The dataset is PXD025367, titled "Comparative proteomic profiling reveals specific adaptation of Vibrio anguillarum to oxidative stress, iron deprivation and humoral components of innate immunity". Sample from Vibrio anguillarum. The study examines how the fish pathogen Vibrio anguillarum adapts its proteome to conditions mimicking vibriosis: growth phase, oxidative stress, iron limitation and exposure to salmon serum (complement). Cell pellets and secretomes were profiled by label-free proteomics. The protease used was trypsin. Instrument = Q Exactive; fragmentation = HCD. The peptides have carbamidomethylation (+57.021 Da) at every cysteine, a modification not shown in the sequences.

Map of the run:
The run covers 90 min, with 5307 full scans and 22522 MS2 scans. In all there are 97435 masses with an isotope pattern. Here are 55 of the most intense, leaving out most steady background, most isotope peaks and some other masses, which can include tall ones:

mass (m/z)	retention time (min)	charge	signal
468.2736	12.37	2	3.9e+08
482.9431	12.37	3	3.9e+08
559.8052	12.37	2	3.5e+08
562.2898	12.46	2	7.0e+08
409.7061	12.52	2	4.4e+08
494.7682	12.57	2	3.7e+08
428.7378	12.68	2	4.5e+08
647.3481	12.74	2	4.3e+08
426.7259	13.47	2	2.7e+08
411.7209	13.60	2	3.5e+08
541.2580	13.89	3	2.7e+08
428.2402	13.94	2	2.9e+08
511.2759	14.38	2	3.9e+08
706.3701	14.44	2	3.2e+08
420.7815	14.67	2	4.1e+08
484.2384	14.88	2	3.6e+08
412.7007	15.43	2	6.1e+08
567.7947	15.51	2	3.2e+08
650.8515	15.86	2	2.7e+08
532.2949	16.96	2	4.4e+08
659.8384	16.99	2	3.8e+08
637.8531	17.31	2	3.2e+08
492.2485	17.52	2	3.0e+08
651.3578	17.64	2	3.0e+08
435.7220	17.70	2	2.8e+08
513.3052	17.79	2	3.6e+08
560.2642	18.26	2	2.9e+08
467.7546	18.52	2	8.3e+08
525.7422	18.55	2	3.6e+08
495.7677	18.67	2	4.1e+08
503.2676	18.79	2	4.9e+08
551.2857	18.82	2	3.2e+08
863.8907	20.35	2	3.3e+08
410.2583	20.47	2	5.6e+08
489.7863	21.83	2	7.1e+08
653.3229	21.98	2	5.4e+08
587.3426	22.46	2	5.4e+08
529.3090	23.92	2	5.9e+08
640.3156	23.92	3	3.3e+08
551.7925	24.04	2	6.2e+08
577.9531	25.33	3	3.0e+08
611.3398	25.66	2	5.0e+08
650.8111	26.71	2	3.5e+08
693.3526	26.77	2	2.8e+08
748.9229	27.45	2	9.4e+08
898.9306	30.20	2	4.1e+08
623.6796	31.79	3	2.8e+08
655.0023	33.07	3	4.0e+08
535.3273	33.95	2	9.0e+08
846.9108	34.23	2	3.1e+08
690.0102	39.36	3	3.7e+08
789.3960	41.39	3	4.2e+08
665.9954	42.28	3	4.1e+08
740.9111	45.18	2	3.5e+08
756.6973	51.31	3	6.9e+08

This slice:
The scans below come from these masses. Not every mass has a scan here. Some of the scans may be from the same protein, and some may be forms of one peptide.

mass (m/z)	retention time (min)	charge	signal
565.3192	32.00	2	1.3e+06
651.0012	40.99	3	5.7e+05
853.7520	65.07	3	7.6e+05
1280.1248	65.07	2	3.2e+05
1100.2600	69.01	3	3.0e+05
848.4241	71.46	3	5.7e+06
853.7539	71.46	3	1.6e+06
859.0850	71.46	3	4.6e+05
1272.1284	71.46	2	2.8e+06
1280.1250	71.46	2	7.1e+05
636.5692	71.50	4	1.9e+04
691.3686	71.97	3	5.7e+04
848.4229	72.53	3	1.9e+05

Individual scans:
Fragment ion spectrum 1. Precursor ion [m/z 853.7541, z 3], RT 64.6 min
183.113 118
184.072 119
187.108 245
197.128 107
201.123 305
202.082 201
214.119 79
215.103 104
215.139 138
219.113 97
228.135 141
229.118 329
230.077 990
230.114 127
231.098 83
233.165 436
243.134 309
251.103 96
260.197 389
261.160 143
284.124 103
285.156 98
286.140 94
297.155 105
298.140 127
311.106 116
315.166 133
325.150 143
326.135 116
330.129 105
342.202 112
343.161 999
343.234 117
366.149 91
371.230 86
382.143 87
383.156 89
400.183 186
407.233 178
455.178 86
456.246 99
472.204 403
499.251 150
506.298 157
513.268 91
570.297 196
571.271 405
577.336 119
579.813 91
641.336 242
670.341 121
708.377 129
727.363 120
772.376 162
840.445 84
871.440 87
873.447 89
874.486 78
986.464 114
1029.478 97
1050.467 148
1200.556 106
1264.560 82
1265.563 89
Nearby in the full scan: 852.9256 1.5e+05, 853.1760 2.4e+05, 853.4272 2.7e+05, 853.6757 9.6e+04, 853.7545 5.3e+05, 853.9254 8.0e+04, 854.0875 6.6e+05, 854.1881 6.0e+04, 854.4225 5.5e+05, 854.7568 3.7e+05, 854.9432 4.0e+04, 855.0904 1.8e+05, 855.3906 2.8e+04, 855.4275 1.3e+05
Proposed sequence: NDIEVVGINDLIDVDYMAYM(ox)LK (confidence 99%)
Assignments: 187.108 is int DV-CO; 201.123 is int DI-CO; 202.082 is a(2); 215.103 is int DV; 215.139 is int IE-CO; 228.135 is int IN; 229.118 is int DI; 230.077 is b(2); 243.134 is int IE; 260.197 is y(2); 285.156 is int GIN; 311.106 is int YM(ox); 315.166 is a(3); 325.150 is b(3)-H2O; 326.135 is b(3)-NH3; 330.129 is int DVD; 342.202 is int IEV; 343.161 is b(3); 343.234 is y(3)-CH4SO; 366.149 is int YMA; 382.143 is int AYM(ox); 400.183 is int GIND; 407.233 is y(3); 455.178 is b(4)-NH3; 456.246 is int INDL; 472.204 is b(4); 506.298 is y(4)-CH4SO; 570.297 is y(4); 571.271 is b(5); 577.336 is y(5)-CH4SO; 641.336 is y(5); 670.341 is b(6); 708.377 is y(6)-CH4SO; 727.363 is b(7); 772.376 is y(6); 840.445 is b(8); 871.440 is y(7)-CH4SO; 986.464 is y(8)-CH4SO; 1050.467 is y(8); 1200.556 is y(10)-CH4SO; 1264.560 is y(10); 1265.563 is y(10) isotope

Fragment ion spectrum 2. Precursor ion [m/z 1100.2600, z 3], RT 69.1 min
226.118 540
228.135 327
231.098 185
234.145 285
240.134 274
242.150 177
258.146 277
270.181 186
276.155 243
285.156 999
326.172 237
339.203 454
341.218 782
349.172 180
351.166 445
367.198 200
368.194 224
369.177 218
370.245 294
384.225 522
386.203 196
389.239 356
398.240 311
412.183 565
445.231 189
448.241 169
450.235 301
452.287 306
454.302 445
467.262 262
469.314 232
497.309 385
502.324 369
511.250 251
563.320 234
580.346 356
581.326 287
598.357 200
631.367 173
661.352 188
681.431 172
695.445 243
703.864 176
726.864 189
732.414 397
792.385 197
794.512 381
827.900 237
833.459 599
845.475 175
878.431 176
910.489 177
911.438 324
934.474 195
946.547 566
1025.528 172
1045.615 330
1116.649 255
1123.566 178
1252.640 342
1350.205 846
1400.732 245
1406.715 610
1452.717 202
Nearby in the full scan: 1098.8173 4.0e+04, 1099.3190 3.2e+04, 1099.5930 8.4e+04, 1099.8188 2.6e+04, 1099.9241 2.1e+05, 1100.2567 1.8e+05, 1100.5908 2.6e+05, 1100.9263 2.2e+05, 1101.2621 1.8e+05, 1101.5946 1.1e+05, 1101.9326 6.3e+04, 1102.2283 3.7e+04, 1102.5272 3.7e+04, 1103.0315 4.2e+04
Proposed sequence: VLGNLTPITCRPADLLDAEMAVLTTELLEK at M+2 (confidence 90%)
Assignments: 258.146 is y(2)-H2O; 270.181 is b(3); 276.155 is y(2); 285.156 is int LGN; 367.198 is b(4)-NH3; 384.225 is b(4); 386.203 is int GNLT; 389.239 is y(3); 398.240 is int LGNL; 445.231 is int LTTE; 469.314 is a(5); 497.309 is b(5); 502.324 is y(4); 580.346 is b(6)-H2O; 581.326 is b(6)-NH3; 598.357 is b(6); 631.367 is y(5); 732.414 is y(6); 833.459 is y(7); 946.547 is y(8); 1025.528 is b(19)++; 1045.615 is y(9); 1116.649 is y(10); 1350.205 is y(24)++; 1400.732 is y(25)++

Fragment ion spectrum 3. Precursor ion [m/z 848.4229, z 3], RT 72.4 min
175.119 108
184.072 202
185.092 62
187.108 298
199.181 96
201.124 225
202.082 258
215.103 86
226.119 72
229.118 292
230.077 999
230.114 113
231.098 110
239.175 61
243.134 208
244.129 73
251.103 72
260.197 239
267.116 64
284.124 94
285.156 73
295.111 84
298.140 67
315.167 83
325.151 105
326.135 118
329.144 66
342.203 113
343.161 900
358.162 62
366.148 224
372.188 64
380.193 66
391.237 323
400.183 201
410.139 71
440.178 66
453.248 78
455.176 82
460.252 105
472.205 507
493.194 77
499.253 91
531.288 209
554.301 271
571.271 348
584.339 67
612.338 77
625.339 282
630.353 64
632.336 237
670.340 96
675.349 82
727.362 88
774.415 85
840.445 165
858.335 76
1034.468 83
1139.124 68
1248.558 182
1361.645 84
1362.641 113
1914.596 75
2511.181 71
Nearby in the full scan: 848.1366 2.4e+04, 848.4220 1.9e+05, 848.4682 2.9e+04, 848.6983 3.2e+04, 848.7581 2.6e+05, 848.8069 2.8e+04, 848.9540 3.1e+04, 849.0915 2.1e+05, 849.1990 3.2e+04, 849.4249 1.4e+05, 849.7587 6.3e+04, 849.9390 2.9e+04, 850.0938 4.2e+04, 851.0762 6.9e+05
Relative to scan 1, this peptide measures about 15.99 Da lighter. Recurring here: scan 1's b(2), b(3), b(4), b(5), b(6), b(7), b(8) and y(2). Shifted by that mass: that scan's y(3) to 391.237, y(4) to 554.301, y(5) to 625.339, y(8) to 1034.468, y(10) to 1248.558.
Proposed sequence: NDIEVVGINDLIDVDYMAYMLK (confidence 99%)
Assignments: 187.108 is int DV-CO; 201.124 is int DI-CO; 202.082 is a(2); 215.103 is int DV; 229.118 is int DI; 230.077 is b(2); 243.134 is int IE; 260.197 is y(2); 267.116 is int YM-CO; 285.156 is int GIN; 295.111 is int YM; 315.167 is a(3); 325.151 is b(3)-H2O; 326.135 is b(3)-NH3; 342.203 is int IEV; 343.161 is b(3); 358.162 is int DIE; 366.148 is int YMA; 391.237 is y(3); 400.183 is int GIND; 410.139 is int DYM; 455.176 is b(4)-NH3; 472.205 is b(4); 493.194 is int DVDY; 554.301 is y(4); 571.271 is b(5); 625.339 is y(5); 670.340 is b(6); 727.362 is b(7); 840.445 is b(8); 1034.468 is y(8); 1248.558 is y(10); 1361.645 is y(11); 1362.641 is y(11) isotope

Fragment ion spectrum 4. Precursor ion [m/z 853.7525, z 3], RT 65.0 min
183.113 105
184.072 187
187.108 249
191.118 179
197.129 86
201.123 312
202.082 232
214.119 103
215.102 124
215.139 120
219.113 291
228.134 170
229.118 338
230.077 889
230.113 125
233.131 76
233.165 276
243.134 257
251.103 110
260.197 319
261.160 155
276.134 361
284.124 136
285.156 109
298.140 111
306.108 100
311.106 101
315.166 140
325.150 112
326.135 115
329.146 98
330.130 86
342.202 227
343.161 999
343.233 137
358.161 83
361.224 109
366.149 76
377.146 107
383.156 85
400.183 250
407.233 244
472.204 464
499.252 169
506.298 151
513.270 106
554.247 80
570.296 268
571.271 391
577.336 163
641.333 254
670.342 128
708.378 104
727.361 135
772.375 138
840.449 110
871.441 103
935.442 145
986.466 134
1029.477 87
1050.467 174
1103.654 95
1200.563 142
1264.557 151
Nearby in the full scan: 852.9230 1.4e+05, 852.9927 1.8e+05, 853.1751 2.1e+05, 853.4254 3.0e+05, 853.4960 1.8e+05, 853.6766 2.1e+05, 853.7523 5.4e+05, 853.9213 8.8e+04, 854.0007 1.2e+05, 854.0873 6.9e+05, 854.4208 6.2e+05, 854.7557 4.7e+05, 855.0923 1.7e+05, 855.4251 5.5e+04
The same precursor as scan 1 and at about the same time. Recurring here: scan 1's b(8), y(2), y(3), y(4), y(5), y(6), y(8) and y(10).
Proposed sequence: NDIEVVGINDLIDVDYMAYM(ox)LK (confidence 99%)
Assignments: 187.108 is int DV-CO; 201.123 is int DI-CO; 202.082 is a(2); 215.102 is int DV; 215.139 is int IE-CO; 228.134 is int IN; 229.118 is int DI; 230.077 is b(2); 243.134 is int IE; 260.197 is y(2); 285.156 is int GIN; 311.106 is int YM(ox); 315.166 is a(3); 325.150 is b(3)-H2O; 326.135 is b(3)-NH3; 330.130 is int DVD; 342.202 is int IEV; 343.161 is b(3); 343.233 is y(3)-CH4SO; 358.161 is int DIE; 366.149 is int YMA; 400.183 is int GIND; 407.233 is y(3); 472.204 is b(4); 506.298 is y(4)-CH4SO; 554.247 is b(5)-NH3; 570.296 is y(4); 571.271 is b(5); 577.336 is y(5)-CH4SO; 641.333 is y(5); 670.342 is b(6); 708.378 is y(6)-CH4SO; 727.361 is b(7); 772.375 is y(6); 840.449 is b(8); 871.441 is y(7)-CH4SO; 935.442 is y(7); 986.466 is y(8)-CH4SO; 1050.467 is y(8); 1200.563 is y(10)-CH4SO; 1264.557 is y(10)

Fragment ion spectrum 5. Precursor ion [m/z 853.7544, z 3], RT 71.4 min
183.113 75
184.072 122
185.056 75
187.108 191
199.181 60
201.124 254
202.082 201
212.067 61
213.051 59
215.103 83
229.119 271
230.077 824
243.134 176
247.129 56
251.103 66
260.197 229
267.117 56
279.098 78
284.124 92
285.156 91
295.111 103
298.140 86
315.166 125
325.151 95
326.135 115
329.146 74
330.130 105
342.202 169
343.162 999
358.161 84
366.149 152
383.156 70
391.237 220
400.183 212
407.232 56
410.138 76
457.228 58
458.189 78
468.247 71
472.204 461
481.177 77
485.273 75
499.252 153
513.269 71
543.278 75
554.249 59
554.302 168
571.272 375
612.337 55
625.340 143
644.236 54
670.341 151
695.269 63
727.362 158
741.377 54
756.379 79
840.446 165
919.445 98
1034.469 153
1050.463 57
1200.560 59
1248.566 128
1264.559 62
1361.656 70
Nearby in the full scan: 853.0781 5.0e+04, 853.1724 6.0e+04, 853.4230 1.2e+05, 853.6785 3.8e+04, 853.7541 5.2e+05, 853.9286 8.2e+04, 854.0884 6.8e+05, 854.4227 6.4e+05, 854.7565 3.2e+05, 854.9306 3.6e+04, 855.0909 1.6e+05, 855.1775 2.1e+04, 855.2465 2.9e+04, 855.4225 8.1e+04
The same precursor as scan 1, but 7 min later. A modification may sit on another residue here, which would move the fragments between the two sites. Shared peaks include scan 1's b(4), b(5), b(6), b(7), b(8), y(2), y(8) and y(10).
Proposed sequence: NDIEVVGINDLIDVDYM(ox)AYMLK (confidence 99%)
Assignments: 187.108 is int DV-CO; 201.124 is int DI-CO; 202.082 is a(2); 212.067 is b(2)-H2O; 213.051 is b(2)-NH3; 215.103 is int DV; 229.119 is int DI; 230.077 is b(2); 243.134 is int IE; 251.103 is int DY-CO; 260.197 is y(2); 267.117 is int YM-CO; 279.098 is int DY; 285.156 is int GIN; 295.111 is int YM; 315.166 is a(3); 325.151 is b(3)-H2O; 326.135 is b(3)-NH3; 330.130 is int DVD; 342.202 is int IEV; 343.162 is b(3); 358.161 is int DIE; 366.149 is int AYM; 391.237 is y(3); 400.183 is int GIND; 457.228 is int DIEV; 472.204 is b(4); 543.278 is a(5); 554.249 is b(5)-NH3; 554.302 is y(4); 571.272 is b(5); 625.340 is y(5); 670.341 is b(6); 727.362 is b(7); 840.446 is b(8); 1050.463 is y(8); 1200.560 is y(10)-CH4SO; 1264.559 is y(10)

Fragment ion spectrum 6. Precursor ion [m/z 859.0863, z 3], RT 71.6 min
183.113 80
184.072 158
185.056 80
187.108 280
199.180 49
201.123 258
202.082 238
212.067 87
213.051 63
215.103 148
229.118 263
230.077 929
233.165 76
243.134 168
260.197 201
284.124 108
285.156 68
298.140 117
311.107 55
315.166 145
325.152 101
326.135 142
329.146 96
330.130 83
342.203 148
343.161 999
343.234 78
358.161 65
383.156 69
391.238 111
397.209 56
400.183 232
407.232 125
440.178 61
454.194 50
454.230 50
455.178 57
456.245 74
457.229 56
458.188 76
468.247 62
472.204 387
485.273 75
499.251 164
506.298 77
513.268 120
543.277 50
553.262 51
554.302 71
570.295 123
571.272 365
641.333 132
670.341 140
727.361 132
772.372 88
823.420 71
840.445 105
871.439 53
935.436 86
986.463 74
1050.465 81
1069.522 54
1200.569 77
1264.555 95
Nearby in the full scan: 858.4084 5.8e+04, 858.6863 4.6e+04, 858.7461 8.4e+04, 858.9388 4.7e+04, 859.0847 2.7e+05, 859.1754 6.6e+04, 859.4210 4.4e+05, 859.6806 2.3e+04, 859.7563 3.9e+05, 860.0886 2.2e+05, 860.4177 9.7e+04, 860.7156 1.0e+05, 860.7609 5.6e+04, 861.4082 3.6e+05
Compared with scan 5, this peptide measures about 16.00 Da heavier. Shared peaks include that scan's b(2), b(3), b(4), b(5), b(6), b(7), b(8) and y(2). Moved by the same mass: scan 5's y(3) to 407.232, y(4) to 570.295, y(5) to 641.333.
Proposed sequence: NDIEVVGINDLIDVDYM(ox)AYM(ox)LK (confidence 99%)
Assignments: 187.108 is int DV-CO; 201.123 is int DI-CO; 202.082 is a(2); 212.067 is b(2)-H2O; 213.051 is b(2)-NH3; 215.103 is int DV; 229.118 is int DI; 230.077 is b(2); 243.134 is int IE; 260.197 is y(2); 285.156 is int GIN; 311.107 is int YM(ox); 315.166 is a(3); 325.152 is b(3)-H2O; 326.135 is b(3)-NH3; 330.130 is int DVD; 342.203 is int IEV; 343.161 is b(3); 343.234 is y(3)-CH4SO; 358.161 is int DIE; 400.183 is int GIND; 407.232 is y(3); 454.194 is b(4)-H2O; 455.178 is b(4)-NH3; 456.245 is int INDL; 457.229 is int DIEV; 472.204 is b(4); 506.298 is y(4)-CH4SO; 543.277 is a(5); 553.262 is b(5)-H2O; 570.295 is y(4); 571.272 is b(5); 641.333 is y(5); 670.341 is b(6); 727.361 is b(7); 823.420 is b(8)-NH3; 840.445 is b(8); 1069.522 is b(10)

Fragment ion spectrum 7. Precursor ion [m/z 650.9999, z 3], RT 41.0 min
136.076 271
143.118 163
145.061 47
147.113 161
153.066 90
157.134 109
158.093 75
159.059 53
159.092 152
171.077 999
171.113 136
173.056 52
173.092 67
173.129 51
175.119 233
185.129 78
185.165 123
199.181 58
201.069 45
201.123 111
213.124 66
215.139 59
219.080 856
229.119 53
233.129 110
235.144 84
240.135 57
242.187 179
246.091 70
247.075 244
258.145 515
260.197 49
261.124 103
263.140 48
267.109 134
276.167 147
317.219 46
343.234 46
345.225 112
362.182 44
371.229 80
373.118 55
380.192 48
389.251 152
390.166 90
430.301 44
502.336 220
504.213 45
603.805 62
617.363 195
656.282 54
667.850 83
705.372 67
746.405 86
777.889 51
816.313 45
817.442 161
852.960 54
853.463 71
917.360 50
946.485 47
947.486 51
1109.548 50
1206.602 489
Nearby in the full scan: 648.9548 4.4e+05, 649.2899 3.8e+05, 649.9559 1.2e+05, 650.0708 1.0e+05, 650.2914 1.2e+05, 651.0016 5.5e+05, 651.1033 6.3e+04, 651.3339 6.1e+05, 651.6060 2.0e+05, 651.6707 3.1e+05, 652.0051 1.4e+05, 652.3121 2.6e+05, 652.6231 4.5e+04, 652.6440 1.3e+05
Proposed sequence: DMSGLLKPYEAEDLITR (confidence 99%)
Assignments: 136.076 is immonium Y; 143.118 is int GL-CO; 145.061 is int SG; 158.093 is y(1)-NH3; 171.113 is int GL; 175.119 is y(1); 201.123 is int DL-CO; 215.139 is int IT; 219.080 is a(2); 229.119 is int DL; 233.129 is int PY-CO; 240.135 is int SGL-H2O; 242.187 is int LK; 247.075 is b(2); 258.145 is int SGL; 261.124 is int PY; 276.167 is y(2); 371.229 is int SGLL; 373.118 is b(4)-H2O; 389.251 is y(3); 390.166 is int PYE; 502.336 is y(4); 504.213 is b(5); 603.805 is y(10)++; 617.363 is y(5); 667.850 is y(11)++; 746.405 is y(6); 817.442 is y(7); 852.960 is y(15)++; 853.463 is y(15)++ isotope; 946.485 is y(8); 947.486 is y(8) isotope; 1109.548 is y(9); 1206.602 is y(10)

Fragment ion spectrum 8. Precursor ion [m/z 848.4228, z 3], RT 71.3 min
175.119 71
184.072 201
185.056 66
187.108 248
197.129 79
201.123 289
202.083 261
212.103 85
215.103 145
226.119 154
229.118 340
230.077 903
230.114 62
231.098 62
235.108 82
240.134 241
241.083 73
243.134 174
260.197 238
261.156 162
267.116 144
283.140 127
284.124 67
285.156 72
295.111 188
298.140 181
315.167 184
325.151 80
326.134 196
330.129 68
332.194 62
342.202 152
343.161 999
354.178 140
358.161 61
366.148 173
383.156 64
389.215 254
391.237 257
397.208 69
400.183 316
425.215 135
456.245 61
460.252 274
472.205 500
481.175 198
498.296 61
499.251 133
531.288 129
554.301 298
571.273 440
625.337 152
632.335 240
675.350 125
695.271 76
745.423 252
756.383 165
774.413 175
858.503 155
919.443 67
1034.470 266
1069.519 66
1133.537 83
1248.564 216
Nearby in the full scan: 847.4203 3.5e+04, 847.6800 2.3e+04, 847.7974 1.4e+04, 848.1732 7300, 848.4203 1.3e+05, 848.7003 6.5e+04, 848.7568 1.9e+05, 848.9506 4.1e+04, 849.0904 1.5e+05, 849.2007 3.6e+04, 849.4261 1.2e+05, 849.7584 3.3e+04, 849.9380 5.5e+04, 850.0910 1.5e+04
The same precursor as scan 3. Recurring here: that scan's b(4), b(5), y(2), y(3), y(4), y(5), y(8) and y(10).
Proposed sequence: NDIEVVGINDLIDVDYMAYMLK (confidence 99%)
Assignments: 187.108 is int DV-CO; 201.123 is int DI-CO; 202.083 is a(2); 215.103 is int DV; 229.118 is int DI; 230.077 is b(2); 235.108 is int AY; 243.134 is int IE; 260.197 is y(2); 267.116 is int YM-CO; 285.156 is int GIN; 295.111 is int YM; 315.167 is a(3); 325.151 is b(3)-H2O; 326.134 is b(3)-NH3; 330.129 is int DVD; 342.202 is int IEV; 343.161 is b(3); 358.161 is int DIE; 366.148 is int YMA; 391.237 is y(3); 400.183 is int GIND; 456.245 is int INDL; 472.205 is b(4); 481.175 is int DYMA; 554.301 is y(4); 571.273 is b(5); 625.337 is y(5); 756.383 is y(6); 919.443 is y(7); 1034.470 is y(8); 1069.519 is b(10); 1133.537 is y(9); 1248.564 is y(10)

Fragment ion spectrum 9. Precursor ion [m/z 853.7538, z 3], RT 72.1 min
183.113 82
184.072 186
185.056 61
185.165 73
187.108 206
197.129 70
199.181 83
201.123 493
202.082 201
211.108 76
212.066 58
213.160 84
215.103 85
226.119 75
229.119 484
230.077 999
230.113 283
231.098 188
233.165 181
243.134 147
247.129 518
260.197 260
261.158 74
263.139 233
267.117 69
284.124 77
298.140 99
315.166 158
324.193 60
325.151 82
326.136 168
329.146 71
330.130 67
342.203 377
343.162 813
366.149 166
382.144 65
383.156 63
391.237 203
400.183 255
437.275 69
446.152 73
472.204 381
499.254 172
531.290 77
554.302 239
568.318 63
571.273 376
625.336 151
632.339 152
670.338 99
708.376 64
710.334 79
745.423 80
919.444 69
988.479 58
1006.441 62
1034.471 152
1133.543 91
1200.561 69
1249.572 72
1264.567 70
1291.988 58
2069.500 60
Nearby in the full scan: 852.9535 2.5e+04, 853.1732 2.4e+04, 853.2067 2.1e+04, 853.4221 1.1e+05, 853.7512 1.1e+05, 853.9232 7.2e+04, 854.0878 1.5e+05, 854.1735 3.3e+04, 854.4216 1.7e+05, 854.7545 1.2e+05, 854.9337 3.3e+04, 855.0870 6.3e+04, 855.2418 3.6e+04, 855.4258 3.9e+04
Same precursor as scan 1, but 7 min later. A modification may sit on another residue here, which would move the fragments between the two sites. Recurring here: scan 1's b(2), b(3), b(4), b(5), b(6), y(2) and y(10).
Proposed sequence: NDIEVVGINDLIDVDYM(ox)AYMLK (confidence 90%)
Assignments: 187.108 is int DV-CO; 201.123 is int DI-CO; 202.082 is a(2); 212.066 is b(2)-H2O; 215.103 is int DV; 229.119 is int DI; 230.077 is b(2); 243.134 is int IE; 260.197 is y(2); 315.166 is a(3); 324.193 is int IEV-H2O; 325.151 is b(3)-H2O; 326.136 is b(3)-NH3; 330.130 is int DVD; 342.203 is int IEV; 343.162 is b(3); 366.149 is int AYM; 382.144 is int YM(ox)A; 391.237 is y(3); 400.183 is int GIND; 472.204 is b(4); 554.302 is y(4); 571.273 is b(5); 625.336 is y(5); 670.338 is b(6); 708.376 is y(6)-CH4SO; 710.334 is b(7)-NH3; 1200.561 is y(10)-CH4SO; 1264.567 is y(10)

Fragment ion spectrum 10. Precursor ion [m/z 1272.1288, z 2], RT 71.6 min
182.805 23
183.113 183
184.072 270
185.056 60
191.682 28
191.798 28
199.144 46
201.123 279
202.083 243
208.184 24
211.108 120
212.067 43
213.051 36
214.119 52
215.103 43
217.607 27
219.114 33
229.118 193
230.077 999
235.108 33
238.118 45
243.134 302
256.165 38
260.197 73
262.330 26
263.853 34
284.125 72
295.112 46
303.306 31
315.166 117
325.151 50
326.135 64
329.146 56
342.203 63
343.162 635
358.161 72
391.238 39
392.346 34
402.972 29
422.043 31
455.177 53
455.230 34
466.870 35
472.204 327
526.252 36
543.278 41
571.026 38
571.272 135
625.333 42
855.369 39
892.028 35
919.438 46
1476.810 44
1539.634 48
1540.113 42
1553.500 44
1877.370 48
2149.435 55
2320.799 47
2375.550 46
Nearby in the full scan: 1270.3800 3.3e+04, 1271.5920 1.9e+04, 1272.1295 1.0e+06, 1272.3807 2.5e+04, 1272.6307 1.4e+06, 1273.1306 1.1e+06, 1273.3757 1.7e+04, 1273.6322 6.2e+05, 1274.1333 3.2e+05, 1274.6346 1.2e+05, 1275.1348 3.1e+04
Same neutral mass as scan 8, in a different charge state and at about the same time. Shared peaks include scan 8's b(2), b(3), b(4), b(5), y(2), y(3), y(5) and y(7).
Proposed sequence: NDIEVVGINDLIDVDYMAYMLK (confidence 90%)
Assignments: 199.144 is int VV; 201.123 is int DI-CO; 202.083 is a(2); 212.067 is b(2)-H2O; 213.051 is b(2)-NH3; 215.103 is int DV; 229.118 is int DI; 230.077 is b(2); 235.108 is int AY; 243.134 is int IE; 256.165 is int VVG; 260.197 is y(2); 295.112 is int YM; 315.166 is a(3); 325.151 is b(3)-H2O; 326.135 is b(3)-NH3; 342.203 is int IEV; 343.162 is b(3); 358.161 is int DIE; 391.238 is y(3); 455.177 is b(4)-NH3; 472.204 is b(4); 543.278 is a(5); 571.272 is b(5); 625.333 is y(5); 919.438 is y(7)

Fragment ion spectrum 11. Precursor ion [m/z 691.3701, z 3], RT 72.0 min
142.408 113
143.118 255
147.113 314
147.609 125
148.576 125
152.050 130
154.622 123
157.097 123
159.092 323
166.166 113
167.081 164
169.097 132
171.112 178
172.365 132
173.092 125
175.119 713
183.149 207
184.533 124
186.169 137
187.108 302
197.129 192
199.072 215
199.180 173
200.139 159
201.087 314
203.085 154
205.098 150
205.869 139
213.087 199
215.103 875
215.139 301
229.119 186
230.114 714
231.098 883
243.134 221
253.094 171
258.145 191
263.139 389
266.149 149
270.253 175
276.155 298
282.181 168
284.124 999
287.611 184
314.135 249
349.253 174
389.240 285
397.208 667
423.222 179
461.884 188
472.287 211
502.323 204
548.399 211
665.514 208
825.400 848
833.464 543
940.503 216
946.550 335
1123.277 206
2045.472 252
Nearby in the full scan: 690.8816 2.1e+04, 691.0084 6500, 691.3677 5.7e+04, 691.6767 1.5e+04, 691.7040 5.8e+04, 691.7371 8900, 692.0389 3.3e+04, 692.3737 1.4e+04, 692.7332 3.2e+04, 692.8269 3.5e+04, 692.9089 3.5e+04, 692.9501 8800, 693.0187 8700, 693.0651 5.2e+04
Proposed sequence: PADLLDAEMAVLTTELLEK (confidence 99%)
Assignments: 147.113 is y(1); 169.097 is b(2); 258.145 is y(2)-H2O; 276.155 is y(2); 284.124 is b(3); 389.240 is y(3); 397.208 is b(4); 502.323 is y(4); 825.400 is b(8); 833.464 is y(7); 946.550 is y(8)

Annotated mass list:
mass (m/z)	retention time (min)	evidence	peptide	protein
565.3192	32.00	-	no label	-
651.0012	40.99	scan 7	DMSGLLKPYEAEDLITR	oadA
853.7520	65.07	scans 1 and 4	NDIEVVGINDLIDVDYMAYM(ox)LK	gapA
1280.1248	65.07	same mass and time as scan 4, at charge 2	NDIEVVGINDLIDVDYMAYM(ox)LK	gapA
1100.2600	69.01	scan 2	VLGNLTPITCRPADLLDAEMAVLTTELLEK at M+2	oadA
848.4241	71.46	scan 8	NDIEVVGINDLIDVDYMAYMLK	gapA
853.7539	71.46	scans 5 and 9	NDIEVVGINDLIDVDYM(ox)AYMLK	gapA
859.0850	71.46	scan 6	NDIEVVGINDLIDVDYM(ox)AYM(ox)LK	gapA
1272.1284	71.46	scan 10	NDIEVVGINDLIDVDYMAYMLK	gapA
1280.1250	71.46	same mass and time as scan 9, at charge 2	NDIEVVGINDLIDVDYM(ox)AYMLK	gapA
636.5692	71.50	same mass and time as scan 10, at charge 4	NDIEVVGINDLIDVDYMAYMLK	gapA
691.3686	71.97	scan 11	PADLLDAEMAVLTTELLEK	oadA
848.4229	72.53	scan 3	NDIEVVGINDLIDVDYMAYMLK	gapA

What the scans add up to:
- Scans 2, 7 and 11: 3 peptides of Oxaloacetate decarboxylase subunit alpha (oadA, A0AAW4BAR8). These scans cover residues 176-192 and 389-418 of its 592 residues.